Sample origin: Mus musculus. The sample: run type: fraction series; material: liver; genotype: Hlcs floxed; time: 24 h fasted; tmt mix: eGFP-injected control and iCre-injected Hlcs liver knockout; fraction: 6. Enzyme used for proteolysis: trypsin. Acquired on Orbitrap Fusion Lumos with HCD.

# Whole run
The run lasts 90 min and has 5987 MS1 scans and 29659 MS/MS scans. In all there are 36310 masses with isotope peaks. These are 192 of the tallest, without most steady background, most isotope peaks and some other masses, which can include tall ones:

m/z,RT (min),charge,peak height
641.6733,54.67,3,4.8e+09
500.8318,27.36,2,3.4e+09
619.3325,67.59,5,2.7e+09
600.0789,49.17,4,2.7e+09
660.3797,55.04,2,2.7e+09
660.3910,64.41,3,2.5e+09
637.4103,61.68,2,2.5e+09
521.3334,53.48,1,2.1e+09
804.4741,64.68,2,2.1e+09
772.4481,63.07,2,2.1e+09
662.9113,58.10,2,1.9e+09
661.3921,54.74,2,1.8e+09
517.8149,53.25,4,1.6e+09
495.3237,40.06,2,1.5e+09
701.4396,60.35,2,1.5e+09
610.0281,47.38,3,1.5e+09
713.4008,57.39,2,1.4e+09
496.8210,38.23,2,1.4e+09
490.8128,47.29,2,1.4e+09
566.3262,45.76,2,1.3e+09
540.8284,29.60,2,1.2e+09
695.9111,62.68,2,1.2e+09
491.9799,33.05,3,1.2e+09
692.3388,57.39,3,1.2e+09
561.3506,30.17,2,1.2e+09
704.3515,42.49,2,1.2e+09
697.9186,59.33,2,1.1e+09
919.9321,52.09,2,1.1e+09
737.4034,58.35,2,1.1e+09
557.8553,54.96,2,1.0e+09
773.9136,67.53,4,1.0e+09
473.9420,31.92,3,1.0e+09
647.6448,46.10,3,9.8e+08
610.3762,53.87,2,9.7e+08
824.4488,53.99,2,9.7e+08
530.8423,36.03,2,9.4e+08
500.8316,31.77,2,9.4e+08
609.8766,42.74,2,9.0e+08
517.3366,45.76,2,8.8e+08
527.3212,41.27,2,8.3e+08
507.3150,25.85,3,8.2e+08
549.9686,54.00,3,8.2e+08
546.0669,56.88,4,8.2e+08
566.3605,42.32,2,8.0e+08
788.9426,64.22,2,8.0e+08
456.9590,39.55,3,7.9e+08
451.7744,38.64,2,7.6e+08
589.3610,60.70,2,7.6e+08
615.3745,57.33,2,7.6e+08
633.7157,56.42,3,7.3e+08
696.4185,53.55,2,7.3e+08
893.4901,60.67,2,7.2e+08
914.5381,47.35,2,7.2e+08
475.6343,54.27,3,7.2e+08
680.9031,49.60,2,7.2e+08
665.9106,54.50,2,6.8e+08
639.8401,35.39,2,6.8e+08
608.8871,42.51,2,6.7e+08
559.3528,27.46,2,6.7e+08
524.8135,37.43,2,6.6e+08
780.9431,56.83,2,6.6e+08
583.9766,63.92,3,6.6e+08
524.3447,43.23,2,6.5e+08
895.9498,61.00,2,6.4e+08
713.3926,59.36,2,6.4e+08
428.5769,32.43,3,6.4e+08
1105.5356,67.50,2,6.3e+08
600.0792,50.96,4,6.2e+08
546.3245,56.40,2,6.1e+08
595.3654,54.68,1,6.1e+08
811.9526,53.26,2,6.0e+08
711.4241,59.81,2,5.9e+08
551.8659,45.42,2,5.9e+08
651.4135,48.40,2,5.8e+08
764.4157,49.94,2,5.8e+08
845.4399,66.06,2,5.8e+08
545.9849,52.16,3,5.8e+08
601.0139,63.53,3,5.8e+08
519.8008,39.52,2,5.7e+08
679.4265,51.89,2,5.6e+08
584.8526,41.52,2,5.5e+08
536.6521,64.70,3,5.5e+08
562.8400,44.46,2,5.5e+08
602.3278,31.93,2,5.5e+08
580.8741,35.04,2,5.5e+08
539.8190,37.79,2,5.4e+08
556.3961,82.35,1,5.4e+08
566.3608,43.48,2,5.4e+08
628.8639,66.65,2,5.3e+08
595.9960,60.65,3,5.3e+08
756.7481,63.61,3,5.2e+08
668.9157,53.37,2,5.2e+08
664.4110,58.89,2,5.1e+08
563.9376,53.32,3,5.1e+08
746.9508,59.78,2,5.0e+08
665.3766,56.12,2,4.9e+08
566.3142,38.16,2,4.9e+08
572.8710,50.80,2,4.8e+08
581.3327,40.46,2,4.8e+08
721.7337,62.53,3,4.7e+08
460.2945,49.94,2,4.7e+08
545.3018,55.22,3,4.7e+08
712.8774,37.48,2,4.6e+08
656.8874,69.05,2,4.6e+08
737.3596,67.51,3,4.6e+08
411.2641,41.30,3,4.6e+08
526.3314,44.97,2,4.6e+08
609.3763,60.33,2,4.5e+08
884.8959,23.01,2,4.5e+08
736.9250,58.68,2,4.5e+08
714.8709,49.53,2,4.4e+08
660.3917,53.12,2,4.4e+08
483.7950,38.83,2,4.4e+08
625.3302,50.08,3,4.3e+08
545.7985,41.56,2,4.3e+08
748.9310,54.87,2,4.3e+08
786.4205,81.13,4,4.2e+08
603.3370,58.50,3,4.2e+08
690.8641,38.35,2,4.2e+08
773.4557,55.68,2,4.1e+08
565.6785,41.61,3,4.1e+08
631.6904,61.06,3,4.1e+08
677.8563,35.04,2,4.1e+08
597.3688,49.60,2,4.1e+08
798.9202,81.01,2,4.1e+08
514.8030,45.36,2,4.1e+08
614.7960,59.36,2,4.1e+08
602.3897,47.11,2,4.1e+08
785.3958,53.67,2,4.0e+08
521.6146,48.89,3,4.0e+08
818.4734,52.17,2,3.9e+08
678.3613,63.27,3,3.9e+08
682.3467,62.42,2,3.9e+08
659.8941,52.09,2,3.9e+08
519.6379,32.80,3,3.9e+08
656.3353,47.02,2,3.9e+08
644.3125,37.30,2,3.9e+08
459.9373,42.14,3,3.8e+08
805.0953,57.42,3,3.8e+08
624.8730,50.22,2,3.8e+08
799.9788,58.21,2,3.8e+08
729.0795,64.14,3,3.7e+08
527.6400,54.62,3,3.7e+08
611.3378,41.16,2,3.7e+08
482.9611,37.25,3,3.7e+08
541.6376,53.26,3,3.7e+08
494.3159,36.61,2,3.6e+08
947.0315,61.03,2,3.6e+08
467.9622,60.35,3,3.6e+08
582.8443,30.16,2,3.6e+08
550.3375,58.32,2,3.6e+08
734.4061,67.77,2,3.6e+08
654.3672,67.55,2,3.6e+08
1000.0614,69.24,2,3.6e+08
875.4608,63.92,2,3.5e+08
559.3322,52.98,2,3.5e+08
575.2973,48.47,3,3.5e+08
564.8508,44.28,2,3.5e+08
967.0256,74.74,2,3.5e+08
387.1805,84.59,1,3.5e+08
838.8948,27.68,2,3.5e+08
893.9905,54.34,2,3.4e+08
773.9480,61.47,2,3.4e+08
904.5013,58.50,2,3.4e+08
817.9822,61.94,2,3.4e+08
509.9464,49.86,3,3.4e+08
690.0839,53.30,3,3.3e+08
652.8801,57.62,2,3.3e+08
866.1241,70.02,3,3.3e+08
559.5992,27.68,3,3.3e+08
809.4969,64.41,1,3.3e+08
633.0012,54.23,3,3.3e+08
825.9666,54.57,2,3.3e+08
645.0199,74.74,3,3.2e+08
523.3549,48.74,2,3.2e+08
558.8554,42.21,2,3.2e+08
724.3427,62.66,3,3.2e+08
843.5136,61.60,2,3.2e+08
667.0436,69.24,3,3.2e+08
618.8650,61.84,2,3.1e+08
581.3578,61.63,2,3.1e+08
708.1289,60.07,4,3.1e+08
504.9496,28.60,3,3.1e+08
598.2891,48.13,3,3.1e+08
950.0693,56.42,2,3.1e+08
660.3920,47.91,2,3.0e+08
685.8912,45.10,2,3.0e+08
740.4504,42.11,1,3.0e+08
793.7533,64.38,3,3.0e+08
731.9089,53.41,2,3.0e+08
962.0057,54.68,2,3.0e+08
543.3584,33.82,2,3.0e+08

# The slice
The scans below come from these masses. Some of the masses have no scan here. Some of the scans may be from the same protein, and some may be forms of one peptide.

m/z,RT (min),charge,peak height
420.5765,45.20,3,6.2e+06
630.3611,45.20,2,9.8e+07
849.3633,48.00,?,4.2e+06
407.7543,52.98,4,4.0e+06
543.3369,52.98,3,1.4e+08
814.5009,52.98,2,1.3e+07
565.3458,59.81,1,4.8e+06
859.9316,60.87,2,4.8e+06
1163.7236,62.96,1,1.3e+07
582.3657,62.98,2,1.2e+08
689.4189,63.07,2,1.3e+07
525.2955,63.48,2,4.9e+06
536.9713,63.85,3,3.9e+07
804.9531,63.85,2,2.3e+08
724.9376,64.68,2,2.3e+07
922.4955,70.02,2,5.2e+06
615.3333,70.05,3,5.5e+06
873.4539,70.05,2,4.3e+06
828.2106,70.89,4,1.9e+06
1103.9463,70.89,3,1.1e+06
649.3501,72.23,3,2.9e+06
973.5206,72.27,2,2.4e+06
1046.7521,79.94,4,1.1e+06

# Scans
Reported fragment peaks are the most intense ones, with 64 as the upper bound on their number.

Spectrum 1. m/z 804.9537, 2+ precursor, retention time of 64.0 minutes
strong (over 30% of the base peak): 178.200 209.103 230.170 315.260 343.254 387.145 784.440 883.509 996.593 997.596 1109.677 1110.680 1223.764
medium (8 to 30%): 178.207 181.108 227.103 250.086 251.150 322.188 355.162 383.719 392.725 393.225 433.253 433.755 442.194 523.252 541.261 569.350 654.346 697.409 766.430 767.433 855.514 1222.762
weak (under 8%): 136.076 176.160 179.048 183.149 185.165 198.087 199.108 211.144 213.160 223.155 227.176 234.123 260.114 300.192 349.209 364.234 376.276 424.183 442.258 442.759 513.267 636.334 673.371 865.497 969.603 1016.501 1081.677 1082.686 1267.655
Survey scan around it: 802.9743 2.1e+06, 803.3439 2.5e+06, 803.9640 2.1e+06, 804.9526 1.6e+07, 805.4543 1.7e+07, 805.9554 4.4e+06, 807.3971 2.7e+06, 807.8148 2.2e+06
Peak assignments: 179.048 -> y1 +C(+57.02); 250.086 -> y2 +A; 387.145 -> y3 +H; 343.254 -> b1 +(+229.16)-I; 569.350 -> b3 +PE; 697.409 -> b4 +Q; 784.440 -> b5 +S; 883.509 -> b6 +V; 996.593 -> b7 +L; 1109.677 -> b8 +L; 1222.762 -> b9 +L; 766.430 -> b5-H2O; 865.497 -> b6-H2O; 315.260 -> a1; 855.514 -> a6; 1081.677 -> a8; 300.192 -> SVL internal; 322.188 -> LHA internal; 355.162 -> PEQ internal; 364.234 -> LLH internal; 442.194 -> PEQS internal; 541.261 -> PEQSV internal; 654.346 -> PEQSVL internal; 230.170 -> whole tag; 1082.686 -> a8 iso1
Leading candidate: (+229.16)-IPEQSVLLLHAC(+57.02)
Chance of being right: 99%
From: Aspartate aminotransferase, mitochondrial (Got2, P05202)

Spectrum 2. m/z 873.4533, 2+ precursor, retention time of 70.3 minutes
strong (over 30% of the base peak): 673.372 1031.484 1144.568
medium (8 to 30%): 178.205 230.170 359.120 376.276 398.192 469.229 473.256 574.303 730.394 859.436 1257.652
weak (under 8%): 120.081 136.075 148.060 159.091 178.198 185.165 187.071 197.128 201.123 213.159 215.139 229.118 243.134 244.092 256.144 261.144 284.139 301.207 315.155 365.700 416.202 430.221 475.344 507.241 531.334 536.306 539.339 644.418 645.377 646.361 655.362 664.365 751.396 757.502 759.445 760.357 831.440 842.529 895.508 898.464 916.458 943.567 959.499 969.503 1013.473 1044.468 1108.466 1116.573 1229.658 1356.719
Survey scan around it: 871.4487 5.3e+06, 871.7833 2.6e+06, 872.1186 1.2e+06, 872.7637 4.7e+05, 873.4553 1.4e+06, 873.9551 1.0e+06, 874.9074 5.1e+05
Peak assignments: 148.060 -> y1 +E; 261.144 -> y2 +L; 301.207 -> b1 +(+229.16)-A; 473.256 -> b3 +GD; 574.303 -> b4 +T; 673.372 -> b5 +V; 730.394 -> b6 +G; 859.436 -> b7 +E; 916.458 -> b8 +G; 1031.484 -> b9 +D; 1144.568 -> b10 +L; 1257.652 -> b11 +L; 1356.719 -> b12 +V; 243.134 -> y2-H2O; 655.362 -> b5-H2O; 1013.473 -> b9-H2O; 645.377 -> a5; 831.440 -> a7; 1116.573 -> a10; 1229.658 -> a11; 185.165 -> LV-CO internal; 187.071 -> GE internal; 201.123 -> TV internal; 213.159 -> LV internal; 229.118 -> DL internal; 244.092 -> GEG internal; 359.120 -> GEGD internal; 230.170 -> whole tag
Leading candidate: (+229.16)-AGDTVGEGDLLVELE
Chance of being right: 99%
From: Propionyl-CoA carboxylase alpha chain, mitochondrial (Pcca, Q91ZA3)

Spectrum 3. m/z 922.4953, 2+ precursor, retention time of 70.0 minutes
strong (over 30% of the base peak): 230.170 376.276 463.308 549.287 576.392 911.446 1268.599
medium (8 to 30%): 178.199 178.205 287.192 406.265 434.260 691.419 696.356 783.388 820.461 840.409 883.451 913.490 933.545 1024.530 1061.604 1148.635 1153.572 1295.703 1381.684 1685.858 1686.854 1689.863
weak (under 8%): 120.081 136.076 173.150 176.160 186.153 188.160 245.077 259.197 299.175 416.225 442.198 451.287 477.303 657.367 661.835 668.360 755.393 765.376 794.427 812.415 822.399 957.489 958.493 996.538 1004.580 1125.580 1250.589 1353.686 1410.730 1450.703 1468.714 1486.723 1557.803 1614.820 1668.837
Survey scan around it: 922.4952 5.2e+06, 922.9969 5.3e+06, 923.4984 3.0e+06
Peak assignments: 376.276 -> y1 +K(+229.16); 463.308 -> y2 +S; 576.392 -> y3 +I; 691.419 -> y4 +D; 820.461 -> y5 +E; 933.545 -> y6 +L; 1004.580 -> y7 +A; 1061.604 -> y8 +G; 1148.635 -> y9 +S; 1295.703 -> y10 +F; 1410.730 -> y11 +D; 1557.803 -> y12 +F; 287.192 -> b1 +(+229.16)-G; 434.260 -> b2 +F; 549.287 -> b3 +D; 696.356 -> b4 +F; 783.388 -> b5 +S; 840.409 -> b6 +G; 911.446 -> b7 +A; 1024.530 -> b8 +L; 1153.572 -> b9 +E; 1268.599 -> b10 +D; 1381.684 -> b11 +I; 1468.714 -> b12 +S; 765.376 -> b5-H2O; 822.399 -> b6-H2O; 1250.589 -> b10-H2O; 1450.703 -> b12-H2O; 259.197 -> a1; 406.265 -> a2; 668.360 -> a4; 755.393 -> a5; 812.415 -> a6; 883.451 -> a7; 996.538 -> a8; 1125.580 -> a9; 1353.686 -> a11; 913.490 -> prec-H2O++; 245.077 -> ED internal; 120.081 -> imm F; 230.170 -> whole tag
Leading candidate: (+229.16)-GFDFSGALEDISK(+229.16)
Chance of being right: 99%
From: Aspartate aminotransferase, mitochondrial (Got2, P05202)

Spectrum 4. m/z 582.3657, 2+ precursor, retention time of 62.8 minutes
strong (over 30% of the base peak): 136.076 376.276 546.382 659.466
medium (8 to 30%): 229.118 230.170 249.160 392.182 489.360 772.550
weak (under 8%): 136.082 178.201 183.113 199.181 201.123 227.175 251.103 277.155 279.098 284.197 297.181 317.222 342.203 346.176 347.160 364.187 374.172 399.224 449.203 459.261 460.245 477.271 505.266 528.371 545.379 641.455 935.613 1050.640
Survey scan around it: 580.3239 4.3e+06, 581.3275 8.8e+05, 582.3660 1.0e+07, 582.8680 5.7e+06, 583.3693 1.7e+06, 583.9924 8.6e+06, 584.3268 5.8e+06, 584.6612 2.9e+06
Peak assignments: 376.276 -> y1 +K(+229.16); 489.360 -> y2 +L; 546.382 -> y3 +G; 659.466 -> y4 +L; 772.550 -> y5 +I; 935.613 -> y6 +Y; 1050.640 -> y7 +D; 229.118 -> b2 +LD; 392.182 -> b3 +Y; 505.266 -> b4 +I; 528.371 -> y3-H2O; 641.455 -> y4-H2O; 374.172 -> b3-H2O; 201.123 -> a2; 364.187 -> a3; 477.271 -> a4; 199.181 -> IL-CO internal; 227.175 -> IL internal; 249.160 -> YI-CO internal; 251.103 -> DY-CO internal; 277.155 -> YI internal; 279.098 -> DY internal; 284.197 -> ILG internal; 136.076 -> imm Y; 230.170 -> whole tag
Leading candidate: LDYILGLK(+229.16)
Chance of being right: 99%
From: Small ribosomal subunit protein uS4 (Rps9, Q6ZWN5)

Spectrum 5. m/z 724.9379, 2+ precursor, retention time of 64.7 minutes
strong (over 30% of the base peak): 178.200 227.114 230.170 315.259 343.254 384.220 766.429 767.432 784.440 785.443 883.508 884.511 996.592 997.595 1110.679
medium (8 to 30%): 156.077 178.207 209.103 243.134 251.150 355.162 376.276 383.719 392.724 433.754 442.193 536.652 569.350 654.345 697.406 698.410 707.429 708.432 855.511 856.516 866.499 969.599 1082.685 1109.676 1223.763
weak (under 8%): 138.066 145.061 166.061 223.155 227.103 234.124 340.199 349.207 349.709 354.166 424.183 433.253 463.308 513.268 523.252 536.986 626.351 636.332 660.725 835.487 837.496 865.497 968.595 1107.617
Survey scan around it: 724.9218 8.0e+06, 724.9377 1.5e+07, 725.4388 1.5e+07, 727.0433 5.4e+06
Compared with scan 1, this peptide measures about 160.03 Da lighter. Recurring here: scan 1's b1, b3, b4, b5, b6, b7 and b8. Moved by the same mass: scan 1's y3 to 227.114 (y2 here).
Peak assignments: 227.114 -> y2 +HA; 340.199 -> y3 +L; 343.254 -> b1 +(+229.16)-I; 569.350 -> b3 +PE; 697.406 -> b4 +Q; 784.440 -> b5 +S; 883.508 -> b6 +V; 996.592 -> b7 +L; 1109.676 -> b8 +L; 209.103 -> y2-H2O; 766.429 -> b5-H2O; 865.497 -> b6-H2O; 315.259 -> a1; 855.511 -> a6; 968.595 -> a7; 355.162 -> PEQ internal; 442.193 -> PEQS internal; 654.345 -> PEQSVL internal; 230.170 -> whole tag
Leading candidate: (+229.16)-IPEQSVLLLHA
Chance of being right: 99%
From: Aspartate aminotransferase, mitochondrial (Got2, P05202)

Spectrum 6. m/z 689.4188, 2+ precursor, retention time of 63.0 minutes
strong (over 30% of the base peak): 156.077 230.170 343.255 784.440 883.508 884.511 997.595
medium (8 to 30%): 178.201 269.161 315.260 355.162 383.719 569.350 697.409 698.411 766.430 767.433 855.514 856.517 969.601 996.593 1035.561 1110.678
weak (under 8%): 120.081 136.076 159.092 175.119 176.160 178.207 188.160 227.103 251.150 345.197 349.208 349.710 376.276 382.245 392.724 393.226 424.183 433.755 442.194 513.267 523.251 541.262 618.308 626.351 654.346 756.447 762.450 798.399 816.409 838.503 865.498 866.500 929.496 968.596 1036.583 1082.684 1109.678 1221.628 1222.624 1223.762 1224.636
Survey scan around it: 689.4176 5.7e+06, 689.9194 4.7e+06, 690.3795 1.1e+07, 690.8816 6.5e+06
Relative to scan 5, the neutral mass is about 71.04 Da lighter. Recurring here: scan 5's b1, b3, b4, b5, b6, b7 and b8. Shifted by that mass: scan 5's y2 to 156.077 (y1 here), y3 to 269.161 (y2 here).
Peak assignments: 156.077 -> y1 +H; 269.161 -> y2 +L; 382.245 -> y3 +L; 343.255 -> b1 +(+229.16)-I; 569.350 -> b3 +PE; 697.409 -> b4 +Q; 784.440 -> b5 +S; 883.508 -> b6 +V; 996.593 -> b7 +L; 1109.678 -> b8 +L; 251.150 -> y2-H2O; 766.430 -> b5-H2O; 865.498 -> b6-H2O; 315.260 -> a1; 756.447 -> a5; 855.514 -> a6; 968.596 -> a7; 227.103 -> PE internal; 355.162 -> PEQ internal; 442.194 -> PEQS internal; 541.262 -> PEQSV internal; 654.346 -> PEQSVL internal; 230.170 -> whole tag
Leading candidate: (+229.16)-IPEQSVLLLH
Chance of being right: 99%
From: Aspartate aminotransferase, mitochondrial (Got2, P05202)

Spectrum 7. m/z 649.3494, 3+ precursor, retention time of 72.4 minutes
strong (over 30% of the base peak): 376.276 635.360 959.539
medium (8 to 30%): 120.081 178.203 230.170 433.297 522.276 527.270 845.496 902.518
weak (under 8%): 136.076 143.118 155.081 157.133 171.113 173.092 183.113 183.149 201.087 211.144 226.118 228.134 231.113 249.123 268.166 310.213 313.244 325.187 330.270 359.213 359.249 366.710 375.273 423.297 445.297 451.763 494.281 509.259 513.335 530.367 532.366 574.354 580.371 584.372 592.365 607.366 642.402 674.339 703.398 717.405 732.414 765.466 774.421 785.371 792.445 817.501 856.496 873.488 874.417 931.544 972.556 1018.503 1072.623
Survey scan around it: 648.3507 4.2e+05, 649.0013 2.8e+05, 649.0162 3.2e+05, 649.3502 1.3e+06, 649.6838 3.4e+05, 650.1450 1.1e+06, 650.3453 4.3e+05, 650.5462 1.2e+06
Peak assignments: 376.276 -> y1 +K(+229.16); 527.270 -> y2 +C(+47.98); 674.339 -> y3 +F; 874.417 -> y5 +AE; 359.213 -> b1 +(+229.16)-E; 522.276 -> b2 +Y; 635.360 -> b3 +L; 732.414 -> b4 +P; 845.496 -> b5 +I; 902.518 -> b6 +G; 959.539 -> b7 +G; 1072.623 -> b8 +L; 359.249 -> y1-NH3; 509.259 -> y2-H2O; 785.371 -> y4-H2O; 494.281 -> a2; 607.366 -> a3; 817.501 -> a5; 931.544 -> a7; 143.118 -> IG-CO internal; 171.113 -> IG internal; 173.092 -> AE-CO internal; 183.149 -> LP-CO internal; 201.087 -> AE internal; 211.144 -> LP internal; 228.134 -> IGG internal; 268.166 -> PIG internal; 325.187 -> PIGG internal; 120.081 -> imm F; 136.076 -> imm Y; 230.170 -> whole tag
Leading candidate: (+229.16)-EYLPIGGLAEFC(+47.98)K(+229.16)
Chance of being right: 90%
From: Aspartate aminotransferase, mitochondrial (Got2, P05202)

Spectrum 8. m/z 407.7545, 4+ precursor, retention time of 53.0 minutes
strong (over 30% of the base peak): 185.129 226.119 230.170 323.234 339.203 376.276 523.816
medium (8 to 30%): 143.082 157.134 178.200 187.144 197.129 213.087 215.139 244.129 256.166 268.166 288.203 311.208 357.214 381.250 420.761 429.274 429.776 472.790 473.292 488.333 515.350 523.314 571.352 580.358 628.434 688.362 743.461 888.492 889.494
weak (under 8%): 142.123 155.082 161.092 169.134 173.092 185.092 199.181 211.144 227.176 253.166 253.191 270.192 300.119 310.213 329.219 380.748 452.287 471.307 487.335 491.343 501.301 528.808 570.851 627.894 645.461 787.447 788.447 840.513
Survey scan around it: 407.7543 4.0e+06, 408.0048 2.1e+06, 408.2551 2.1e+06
Peak assignments: 376.276 -> y1 +K(+229.16); 645.461 -> y3 +LR; 323.234 -> y3++; 380.748 -> y4++ +D; 429.274 -> y5++ +P; 472.790 -> y6++ +S; 523.314 -> y7++ +T; 185.129 -> b2 +IA; 256.166 -> b3 +A; 357.214 -> b4 +T; 515.350 -> y2-NH3; 628.434 -> y3-NH3; 743.461 -> y4-NH3; 840.513 -> y5-NH3; 420.761 -> y5-NH3++; 570.851 -> y8-H2O++; 339.203 -> b4-H2O; 452.287 -> b5-H2O; 157.134 -> a2; 329.219 -> a4; 143.082 -> AA internal; 155.082 -> AT-H2O internal; 173.092 -> AT internal; 185.092 -> SP internal; 187.144 -> TI-CO internal; 197.129 -> TI-H2O internal; 199.181 -> IL-CO internal; 213.087 -> PD internal; 215.139 -> TI internal; 226.119 -> AAT-H2O internal; 227.176 -> IL internal; 244.129 -> AAT internal; 270.192 -> LR internal; 300.119 -> SPD internal; 230.170 -> whole tag; 429.776 -> y5++ iso1; 473.292 -> y6++ iso1
Leading candidate: IAATILTSPDLRK(+229.16)
Chance of being right: 99%
From: Aspartate aminotransferase, mitochondrial (Got2, P05202)

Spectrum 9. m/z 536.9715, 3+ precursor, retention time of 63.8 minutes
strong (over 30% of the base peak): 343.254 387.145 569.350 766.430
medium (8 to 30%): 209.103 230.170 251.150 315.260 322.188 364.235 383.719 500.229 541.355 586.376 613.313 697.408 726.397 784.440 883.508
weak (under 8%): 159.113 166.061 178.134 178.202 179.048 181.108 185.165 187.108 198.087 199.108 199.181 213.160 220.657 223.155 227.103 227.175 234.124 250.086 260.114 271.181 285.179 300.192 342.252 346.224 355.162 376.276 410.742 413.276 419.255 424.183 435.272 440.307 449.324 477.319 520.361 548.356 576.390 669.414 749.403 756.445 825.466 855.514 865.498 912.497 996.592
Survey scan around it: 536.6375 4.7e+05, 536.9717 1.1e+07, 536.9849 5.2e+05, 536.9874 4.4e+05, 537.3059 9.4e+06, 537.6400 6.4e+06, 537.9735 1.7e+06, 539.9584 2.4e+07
The same neutral mass as scan 1, at another charge and at about the same time. Shared peaks include scan 1's b3, b4, b5, b6, b7, y1, y2 and y3.
Peak assignments: 179.048 -> y1 +C(+57.02); 250.086 -> y2 +A; 387.145 -> y3 +H; 500.229 -> y4 +L; 613.313 -> y5 +L; 726.397 -> y6 +L; 825.466 -> y7 +V; 912.497 -> y8 +S; 343.254 -> b1 +(+229.16)-I; 440.307 -> b2 +P; 569.350 -> b3 +E; 697.408 -> b4 +Q; 784.440 -> b5 +S; 883.508 -> b6 +V; 996.592 -> b7 +L; 766.430 -> b5-H2O; 865.498 -> b6-H2O; 315.260 -> a1; 541.355 -> a3; 669.414 -> a4; 756.445 -> a5; 855.514 -> a6; 159.113 -> SV-CO internal; 181.108 -> HA-CO internal; 185.165 -> VL-CO internal; 187.108 -> SV internal; 199.108 -> PE-CO internal; 199.181 -> LL-CO internal; 209.103 -> HA internal; 213.160 -> VL internal; 223.155 -> LH-CO internal; 227.103 -> PE internal; 227.175 -> LL internal; 251.150 -> LH internal; 300.192 -> SVL internal; 322.188 -> LHA internal; 355.162 -> PEQ internal; 364.235 -> LLH internal; 413.276 -> SVLL internal; 435.272 -> LLHA internal; 477.319 -> LLLH internal; 230.170 -> whole tag
Leading candidate: (+229.16)-IPEQSVLLLHAC(+57.02)
Chance of being right: 99%
From: Aspartate aminotransferase, mitochondrial (Got2, P05202)

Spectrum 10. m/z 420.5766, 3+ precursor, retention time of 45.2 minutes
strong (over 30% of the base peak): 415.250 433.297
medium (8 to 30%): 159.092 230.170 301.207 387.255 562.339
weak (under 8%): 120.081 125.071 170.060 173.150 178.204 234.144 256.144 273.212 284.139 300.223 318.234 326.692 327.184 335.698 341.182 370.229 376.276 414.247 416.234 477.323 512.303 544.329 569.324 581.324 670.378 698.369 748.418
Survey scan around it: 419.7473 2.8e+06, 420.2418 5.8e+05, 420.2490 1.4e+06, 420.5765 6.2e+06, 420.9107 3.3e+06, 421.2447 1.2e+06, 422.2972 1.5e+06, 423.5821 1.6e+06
Peak assignments: 376.276 -> y1 +K(+229.16); 433.297 -> y2 +G; 562.339 -> y3 +E; 748.418 -> y4 +W; 301.207 -> b1 +(+229.16)-A; 415.250 -> b2 +N; 512.303 -> b3 +P; 544.329 -> y3-H2O; 273.212 -> a1; 387.255 -> a2; 256.144 -> PW-CO internal; 284.139 -> PW internal; 159.092 -> imm W; 230.170 -> whole tag
Leading candidate: (+229.16)-ANPWEGK(+229.16)
Chance of being right: 99%
From: Aflatoxin B1 aldehyde reductase member 2 (Akr7a2, Q8CG76)

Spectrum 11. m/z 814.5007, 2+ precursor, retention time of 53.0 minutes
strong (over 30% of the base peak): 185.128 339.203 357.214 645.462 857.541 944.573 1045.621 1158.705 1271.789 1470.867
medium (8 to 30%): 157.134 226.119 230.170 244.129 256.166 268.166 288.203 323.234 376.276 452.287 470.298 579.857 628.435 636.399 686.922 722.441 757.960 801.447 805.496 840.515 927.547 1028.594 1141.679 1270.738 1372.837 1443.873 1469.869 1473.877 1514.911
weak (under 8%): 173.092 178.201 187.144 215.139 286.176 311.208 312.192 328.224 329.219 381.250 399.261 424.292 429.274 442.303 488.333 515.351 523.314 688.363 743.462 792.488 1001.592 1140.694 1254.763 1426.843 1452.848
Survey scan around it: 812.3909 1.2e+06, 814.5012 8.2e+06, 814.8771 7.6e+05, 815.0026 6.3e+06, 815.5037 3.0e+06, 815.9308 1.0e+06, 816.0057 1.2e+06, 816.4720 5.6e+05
Same neutral mass as scan 8, at another charge and at about the same time. Shared peaks include that scan's b2, b3, b4, y1, y3 and y7++.
Peak assignments: 376.276 -> y1 +K(+229.16); 645.462 -> y3 +LR; 857.541 -> y5 +PD; 944.573 -> y6 +S; 1045.621 -> y7 +T; 523.314 -> y7++; 1158.705 -> y8 +L; 579.857 -> y8++; 1271.789 -> y9 +I; 636.399 -> y9++; 1372.837 -> y10 +T; 686.922 -> y10++; 1443.873 -> y11 +A; 722.441 -> y11++; 1514.911 -> y12 +A; 757.960 -> y12++; 185.128 -> b2 +IA; 256.166 -> b3 +A; 357.214 -> b4 +T; 470.298 -> b5 +I; 515.351 -> y2-NH3; 628.435 -> y3-NH3; 743.462 -> y4-NH3; 840.515 -> y5-NH3; 927.547 -> y6-NH3; 1028.594 -> y7-NH3; 1140.694 -> y8-H2O; 1141.679 -> y8-NH3; 1254.763 -> y9-NH3; 1426.843 -> y11-NH3; 339.203 -> b4-H2O; 452.287 -> b5-H2O; 157.134 -> a2; 329.219 -> a4; 442.303 -> a5; 805.496 -> prec-H2O++; 173.092 -> AT internal; 187.144 -> TI-CO internal; 215.139 -> TI internal; 226.119 -> AAT-H2O internal; 244.129 -> AAT internal; 268.166 -> ATI-H2O internal; 286.176 -> ATI internal; 328.224 -> TIL internal; 399.261 -> ATIL internal; 429.274 -> TILT internal; 230.170 -> whole tag
Leading candidate: IAATILTSPDLRK(+229.16)
Chance of being right: 99%
From: Aspartate aminotransferase, mitochondrial (Got2, P05202)

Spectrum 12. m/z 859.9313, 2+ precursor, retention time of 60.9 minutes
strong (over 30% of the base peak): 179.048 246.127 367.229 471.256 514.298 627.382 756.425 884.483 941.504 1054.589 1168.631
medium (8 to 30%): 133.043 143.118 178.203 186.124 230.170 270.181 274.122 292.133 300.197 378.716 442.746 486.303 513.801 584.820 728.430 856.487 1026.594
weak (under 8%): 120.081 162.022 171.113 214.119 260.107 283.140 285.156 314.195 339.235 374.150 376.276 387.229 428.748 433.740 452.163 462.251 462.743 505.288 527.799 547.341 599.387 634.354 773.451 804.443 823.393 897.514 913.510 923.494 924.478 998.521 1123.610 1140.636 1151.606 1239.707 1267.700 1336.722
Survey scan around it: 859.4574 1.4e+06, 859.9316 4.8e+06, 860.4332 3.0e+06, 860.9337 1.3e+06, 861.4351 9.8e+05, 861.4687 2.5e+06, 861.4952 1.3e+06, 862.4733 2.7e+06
Peak assignments: 179.048 -> y1 +C(+57.02); 292.133 -> y2 +L; 452.163 -> y3 +C(+57.02); 367.229 -> b1 +(+229.16)-H; 514.298 -> b2 +F; 627.382 -> b3 +I; 756.425 -> b4 +E; 884.483 -> b5 +Q; 941.504 -> b6 +G; 471.256 -> b6++; 1054.589 -> b7 +I; 527.799 -> b7++; 1168.631 -> b8 +N; 584.820 -> b8++; 1267.700 -> b9 +V; 634.354 -> b9++; 274.122 -> y2-H2O; 923.494 -> b6-H2O; 924.478 -> b6-NH3; 462.251 -> b6-H2O++; 462.743 -> b6-NH3++; 1151.606 -> b8-NH3; 339.235 -> a1; 486.303 -> a2; 599.387 -> a3; 728.430 -> a4; 856.487 -> a5; 913.510 -> a6; 1026.594 -> a7; 1140.636 -> a8; 1239.707 -> a9; 143.118 -> GI-CO internal; 171.113 -> GI internal; 186.124 -> NV-CO internal; 214.119 -> NV internal; 260.107 -> VC(+57.02) internal; 285.156 -> GIN internal; 374.150 -> NVC(+57.02) internal; 120.081 -> imm F; 133.043 -> imm C(cam); 230.170 -> whole tag
Leading candidate: (+229.16)-HFIEQGINVC(+57.02)LC(+57.02)
Chance of being right: 99%
From: Aspartate aminotransferase, mitochondrial (Got2, P05202)

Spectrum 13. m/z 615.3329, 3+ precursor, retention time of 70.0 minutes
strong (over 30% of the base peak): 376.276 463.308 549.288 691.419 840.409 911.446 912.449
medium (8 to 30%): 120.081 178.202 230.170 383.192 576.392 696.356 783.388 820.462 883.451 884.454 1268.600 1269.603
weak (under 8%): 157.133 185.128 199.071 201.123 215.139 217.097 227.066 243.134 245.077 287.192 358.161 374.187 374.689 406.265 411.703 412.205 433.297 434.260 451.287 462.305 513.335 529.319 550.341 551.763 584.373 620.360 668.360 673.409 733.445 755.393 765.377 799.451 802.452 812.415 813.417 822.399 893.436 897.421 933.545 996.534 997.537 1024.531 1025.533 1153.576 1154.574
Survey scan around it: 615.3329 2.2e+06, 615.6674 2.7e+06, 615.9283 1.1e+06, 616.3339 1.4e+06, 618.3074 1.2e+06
The same neutral mass as scan 3, at another charge and at about the same time. Recurring here: that scan's b9, b10, y1, y2, y3, y4, y5 and y6.
Peak assignments: 376.276 -> y1 +K(+229.16); 463.308 -> y2 +S; 576.392 -> y3 +I; 691.419 -> y4 +D; 820.462 -> y5 +E; 933.545 -> y6 +L; 287.192 -> b1 +(+229.16)-G; 434.260 -> b2 +F; 549.288 -> b3 +D; 696.356 -> b4 +F; 783.388 -> b5 +S; 840.409 -> b6 +G; 911.446 -> b7 +A; 1024.531 -> b8 +L; 1153.576 -> b9 +E; 1268.600 -> b10 +D; 673.409 -> y4-H2O; 802.452 -> y5-H2O; 765.377 -> b5-H2O; 822.399 -> b6-H2O; 893.436 -> b7-H2O; 406.265 -> a2; 668.360 -> a4; 755.393 -> a5; 812.415 -> a6; 883.451 -> a7; 996.534 -> a8; 157.133 -> AL-CO internal; 185.128 -> AL internal; 201.123 -> IS internal; 215.139 -> LE-CO internal; 227.066 -> ED-H2O internal; 243.134 -> LE internal; 245.077 -> ED internal; 358.161 -> LED internal; 120.081 -> imm F; 230.170 -> whole tag; 813.417 -> a6 iso1; 884.454 -> a7 iso1; 912.449 -> b7 iso1; 1025.533 -> b8 iso1
Leading candidate: (+229.16)-GFDFSGALEDISK(+229.16)
Chance of being right: 99%
From: Aspartate aminotransferase, mitochondrial (Got2, P05202)

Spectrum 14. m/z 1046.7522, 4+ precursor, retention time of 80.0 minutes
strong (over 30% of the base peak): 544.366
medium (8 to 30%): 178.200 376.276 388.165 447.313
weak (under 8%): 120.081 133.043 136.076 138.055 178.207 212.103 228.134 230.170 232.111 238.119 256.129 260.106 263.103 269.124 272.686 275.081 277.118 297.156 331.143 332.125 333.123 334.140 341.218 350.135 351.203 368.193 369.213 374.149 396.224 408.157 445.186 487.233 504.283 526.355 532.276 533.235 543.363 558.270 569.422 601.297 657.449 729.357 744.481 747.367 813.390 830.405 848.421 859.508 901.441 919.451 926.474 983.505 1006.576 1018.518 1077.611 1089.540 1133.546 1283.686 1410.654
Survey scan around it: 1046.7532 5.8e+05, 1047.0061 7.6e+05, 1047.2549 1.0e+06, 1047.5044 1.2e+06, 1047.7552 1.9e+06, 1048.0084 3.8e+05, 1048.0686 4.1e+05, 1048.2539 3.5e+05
Peak assignments: 376.276 -> y1 +K(+229.16); 447.313 -> y2 +A; 544.366 -> y3 +P; 272.686 -> y3++; 657.449 -> y4 +I; 744.481 -> y5 +S; 859.508 -> y6 +D; 1006.576 -> y7 +F; 1077.611 -> y8 +A; 228.134 -> b2 +IN; 388.165 -> b3 +C(+57.02); 487.233 -> b4 +V; 558.270 -> b5 +A; 813.390 -> b8 +PGT; 926.474 -> b9 +I; 1089.540 -> b10 +Y; 526.355 -> y3-H2O; 232.111 -> C(+57.02)V-CO internal; 238.119 -> PGT-H2O internal; 256.129 -> PGT internal; 260.106 -> C(+57.02)V internal; 263.103 -> FD internal; 275.081 -> NC(+57.02) internal; 277.118 -> FE internal; 331.143 -> C(+57.02)VA internal; 332.125 -> YGE-H2O internal; 334.140 -> AFD internal; 350.135 -> YGE internal; 369.213 -> PGTI internal; 374.149 -> NC(+57.02)V internal; 445.186 -> NC(+57.02)VA internal; 532.276 -> PGTIY internal; 120.081 -> imm F; 133.043 -> imm C(cam); 136.076 -> imm Y; 230.170 -> whole tag
Leading candidate: INC(+57.02)VAPGTIYSQTAVDNYGEMGQTLFEM(+15.99)AFDSIPAK(+229.16)
Chance of being right: 50%
Competing matches: INC(+57.02)VAPGTIYSQTAVDNYGEM(+15.99)GQTLFEMAFDSIPAK(+229.16), probability 40%
The fragments leave the site open.
From: Peroxisomal trans-2-enoyl-CoA reductase (Pecr, Q99MZ7)

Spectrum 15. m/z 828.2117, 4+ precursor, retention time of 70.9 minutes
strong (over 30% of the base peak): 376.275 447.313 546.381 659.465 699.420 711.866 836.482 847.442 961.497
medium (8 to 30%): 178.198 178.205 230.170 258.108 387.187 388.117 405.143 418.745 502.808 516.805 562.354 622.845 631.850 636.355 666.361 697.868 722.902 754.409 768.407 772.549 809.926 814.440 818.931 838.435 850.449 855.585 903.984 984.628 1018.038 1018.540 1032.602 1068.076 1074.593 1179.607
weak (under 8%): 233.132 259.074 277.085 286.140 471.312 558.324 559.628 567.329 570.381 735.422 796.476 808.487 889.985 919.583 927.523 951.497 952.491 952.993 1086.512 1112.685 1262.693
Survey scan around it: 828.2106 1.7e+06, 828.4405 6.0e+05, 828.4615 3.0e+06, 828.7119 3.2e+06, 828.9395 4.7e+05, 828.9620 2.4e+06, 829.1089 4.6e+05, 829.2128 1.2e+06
Peak assignments: 376.275 -> y1 +K(+229.16); 447.313 -> y2 +A; 546.381 -> y3 +V; 659.465 -> y4 +L; 772.549 -> y5 +I; 919.583 -> y6 +M(+15.99); 471.312 -> b2 +(+229.16)-LQ; 570.381 -> b3 +V; 699.420 -> b4 +E; 836.482 -> b5 +H; 418.745 -> b5++; 1032.602 -> b7 +PV; 516.805 -> b7++; 567.329 -> b8++ +T; 1262.693 -> b9 +E; 631.850 -> b9++; 711.866 -> b10++ +C(+57.02); 768.407 -> b11++ +I; 818.931 -> b12++ +T; 847.442 -> b13++ +G; 903.984 -> b14++ +L; 961.497 -> b15++ +D; 1018.038 -> b16++ +L; 855.585 -> y6-CH4SO; 984.628 -> y7-CH4SO; 1112.685 -> y8-CH4SO; 558.324 -> b8-H2O++; 622.845 -> b9-H2O++; 809.926 -> b12-H2O++; 838.435 -> b13-H2O++; 952.491 -> b15-H2O++; 808.487 -> a5; 258.108 -> QE internal; 259.074 -> EM(+15.99)-H2O internal; 277.085 -> EM(+15.99) internal; 286.140 -> GLD internal; 387.187 -> TGLD internal; 405.143 -> QEM(+15.99) internal; 230.170 -> whole tag; 952.993 -> b15-H2O++ iso1; 1018.540 -> b16++ iso1
Leading candidate: (+229.16)-LQVEHPVTEC(+57.02)ITGLDLVQEM(+15.99)ILVAK(+229.16)
Chance of being right: 99%
From: Propionyl-CoA carboxylase alpha chain, mitochondrial (Pcca, Q91ZA3)

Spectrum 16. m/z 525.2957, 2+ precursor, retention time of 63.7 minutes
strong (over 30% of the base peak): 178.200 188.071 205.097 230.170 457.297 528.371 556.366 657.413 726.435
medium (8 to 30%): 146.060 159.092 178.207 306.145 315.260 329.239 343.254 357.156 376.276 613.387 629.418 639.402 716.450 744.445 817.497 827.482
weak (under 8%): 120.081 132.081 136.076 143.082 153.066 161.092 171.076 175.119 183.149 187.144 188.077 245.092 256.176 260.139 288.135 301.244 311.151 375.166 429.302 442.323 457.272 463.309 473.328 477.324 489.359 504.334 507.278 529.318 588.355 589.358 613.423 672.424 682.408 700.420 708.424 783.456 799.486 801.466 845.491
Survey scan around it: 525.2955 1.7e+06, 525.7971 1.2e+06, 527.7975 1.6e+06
Peak assignments: 205.097 -> y1 +W; 306.145 -> y2 +T; 343.254 -> b1 +(+229.16)-L; 457.297 -> b2 +N; 556.366 -> b3 +V; 657.413 -> b4 +T; 744.445 -> b5 +S; 845.491 -> b6 +T; 288.135 -> y2-H2O; 375.166 -> y3-H2O; 639.402 -> b4-H2O; 726.435 -> b5-H2O; 827.482 -> b6-H2O; 315.260 -> a1; 429.302 -> a2; 528.371 -> a3; 629.418 -> a4; 716.450 -> a5; 817.497 -> a6; 159.092 -> imm W; 230.170 -> whole tag
Leading candidate: (+229.16)-LNVTSTW
Chance of being right: 99%
From: Propionyl-CoA carboxylase alpha chain, mitochondrial (Pcca, Q91ZA3)

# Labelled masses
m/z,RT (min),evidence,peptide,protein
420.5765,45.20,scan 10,(+229.16)-ANPWEGK(+229.16),Akr7a2
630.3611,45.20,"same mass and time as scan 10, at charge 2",(+229.16)-ANPWEGK(+229.16),Akr7a2
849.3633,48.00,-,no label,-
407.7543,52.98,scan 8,IAATILTSPDLRK(+229.16),Got2
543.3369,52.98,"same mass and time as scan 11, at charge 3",IAATILTSPDLRK(+229.16),Got2
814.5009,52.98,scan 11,IAATILTSPDLRK(+229.16),Got2
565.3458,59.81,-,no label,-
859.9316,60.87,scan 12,(+229.16)-HFIEQGINVC(+57.02)LC(+57.02),Got2
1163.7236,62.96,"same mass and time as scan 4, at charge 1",LDYILGLK(+229.16),Rps9
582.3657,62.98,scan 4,LDYILGLK(+229.16),Rps9
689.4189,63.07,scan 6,(+229.16)-IPEQSVLLLH,Got2
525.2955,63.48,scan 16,(+229.16)-LNVTSTW,Pcca
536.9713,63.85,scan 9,(+229.16)-IPEQSVLLLHAC(+57.02),Got2
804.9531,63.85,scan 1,(+229.16)-IPEQSVLLLHAC(+57.02),Got2
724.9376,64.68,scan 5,(+229.16)-IPEQSVLLLHA,Got2
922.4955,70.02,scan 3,(+229.16)-GFDFSGALEDISK(+229.16),Got2
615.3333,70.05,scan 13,(+229.16)-GFDFSGALEDISK(+229.16),Got2
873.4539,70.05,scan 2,(+229.16)-AGDTVGEGDLLVELE,Pcca
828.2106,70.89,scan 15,(+229.16)-LQVEHPVTEC(+57.02)ITGLDLVQEM(+15.99)ILVAK(+229.16),Pcca
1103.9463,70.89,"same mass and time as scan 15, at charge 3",(+229.16)-LQVEHPVTEC(+57.02)ITGLDLVQEM(+15.99)ILVAK(+229.16),Pcca
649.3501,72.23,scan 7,(+229.16)-EYLPIGGLAEFC(+47.98)K(+229.16),Got2
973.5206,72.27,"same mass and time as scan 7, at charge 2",(+229.16)-EYLPIGGLAEFC(+47.98)K(+229.16),Got2
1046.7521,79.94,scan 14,INC(+57.02)VAPGTIYSQTAVDNYGEMGQTLFEM(+15.99)AFDSIPAK(+229.16) (site uncertain),Pecr

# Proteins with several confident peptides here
- Scans 1, 3, 5, 6, 7, 8, 9, 11, 12 and 13: 7 peptides of Aspartate aminotransferase, mitochondrial (Got2, P05202). These scans cover residues 95-107, 188-212, 263-274 and 326-338 of its 430 residues.
- Scans 2, 15 and 16: 3 peptides of Propionyl-CoA carboxylase alpha chain, mitochondrial (Pcca, Q91ZA3). These scans cover residues 350-374, 586-592 and 710-724 of its 724 residues.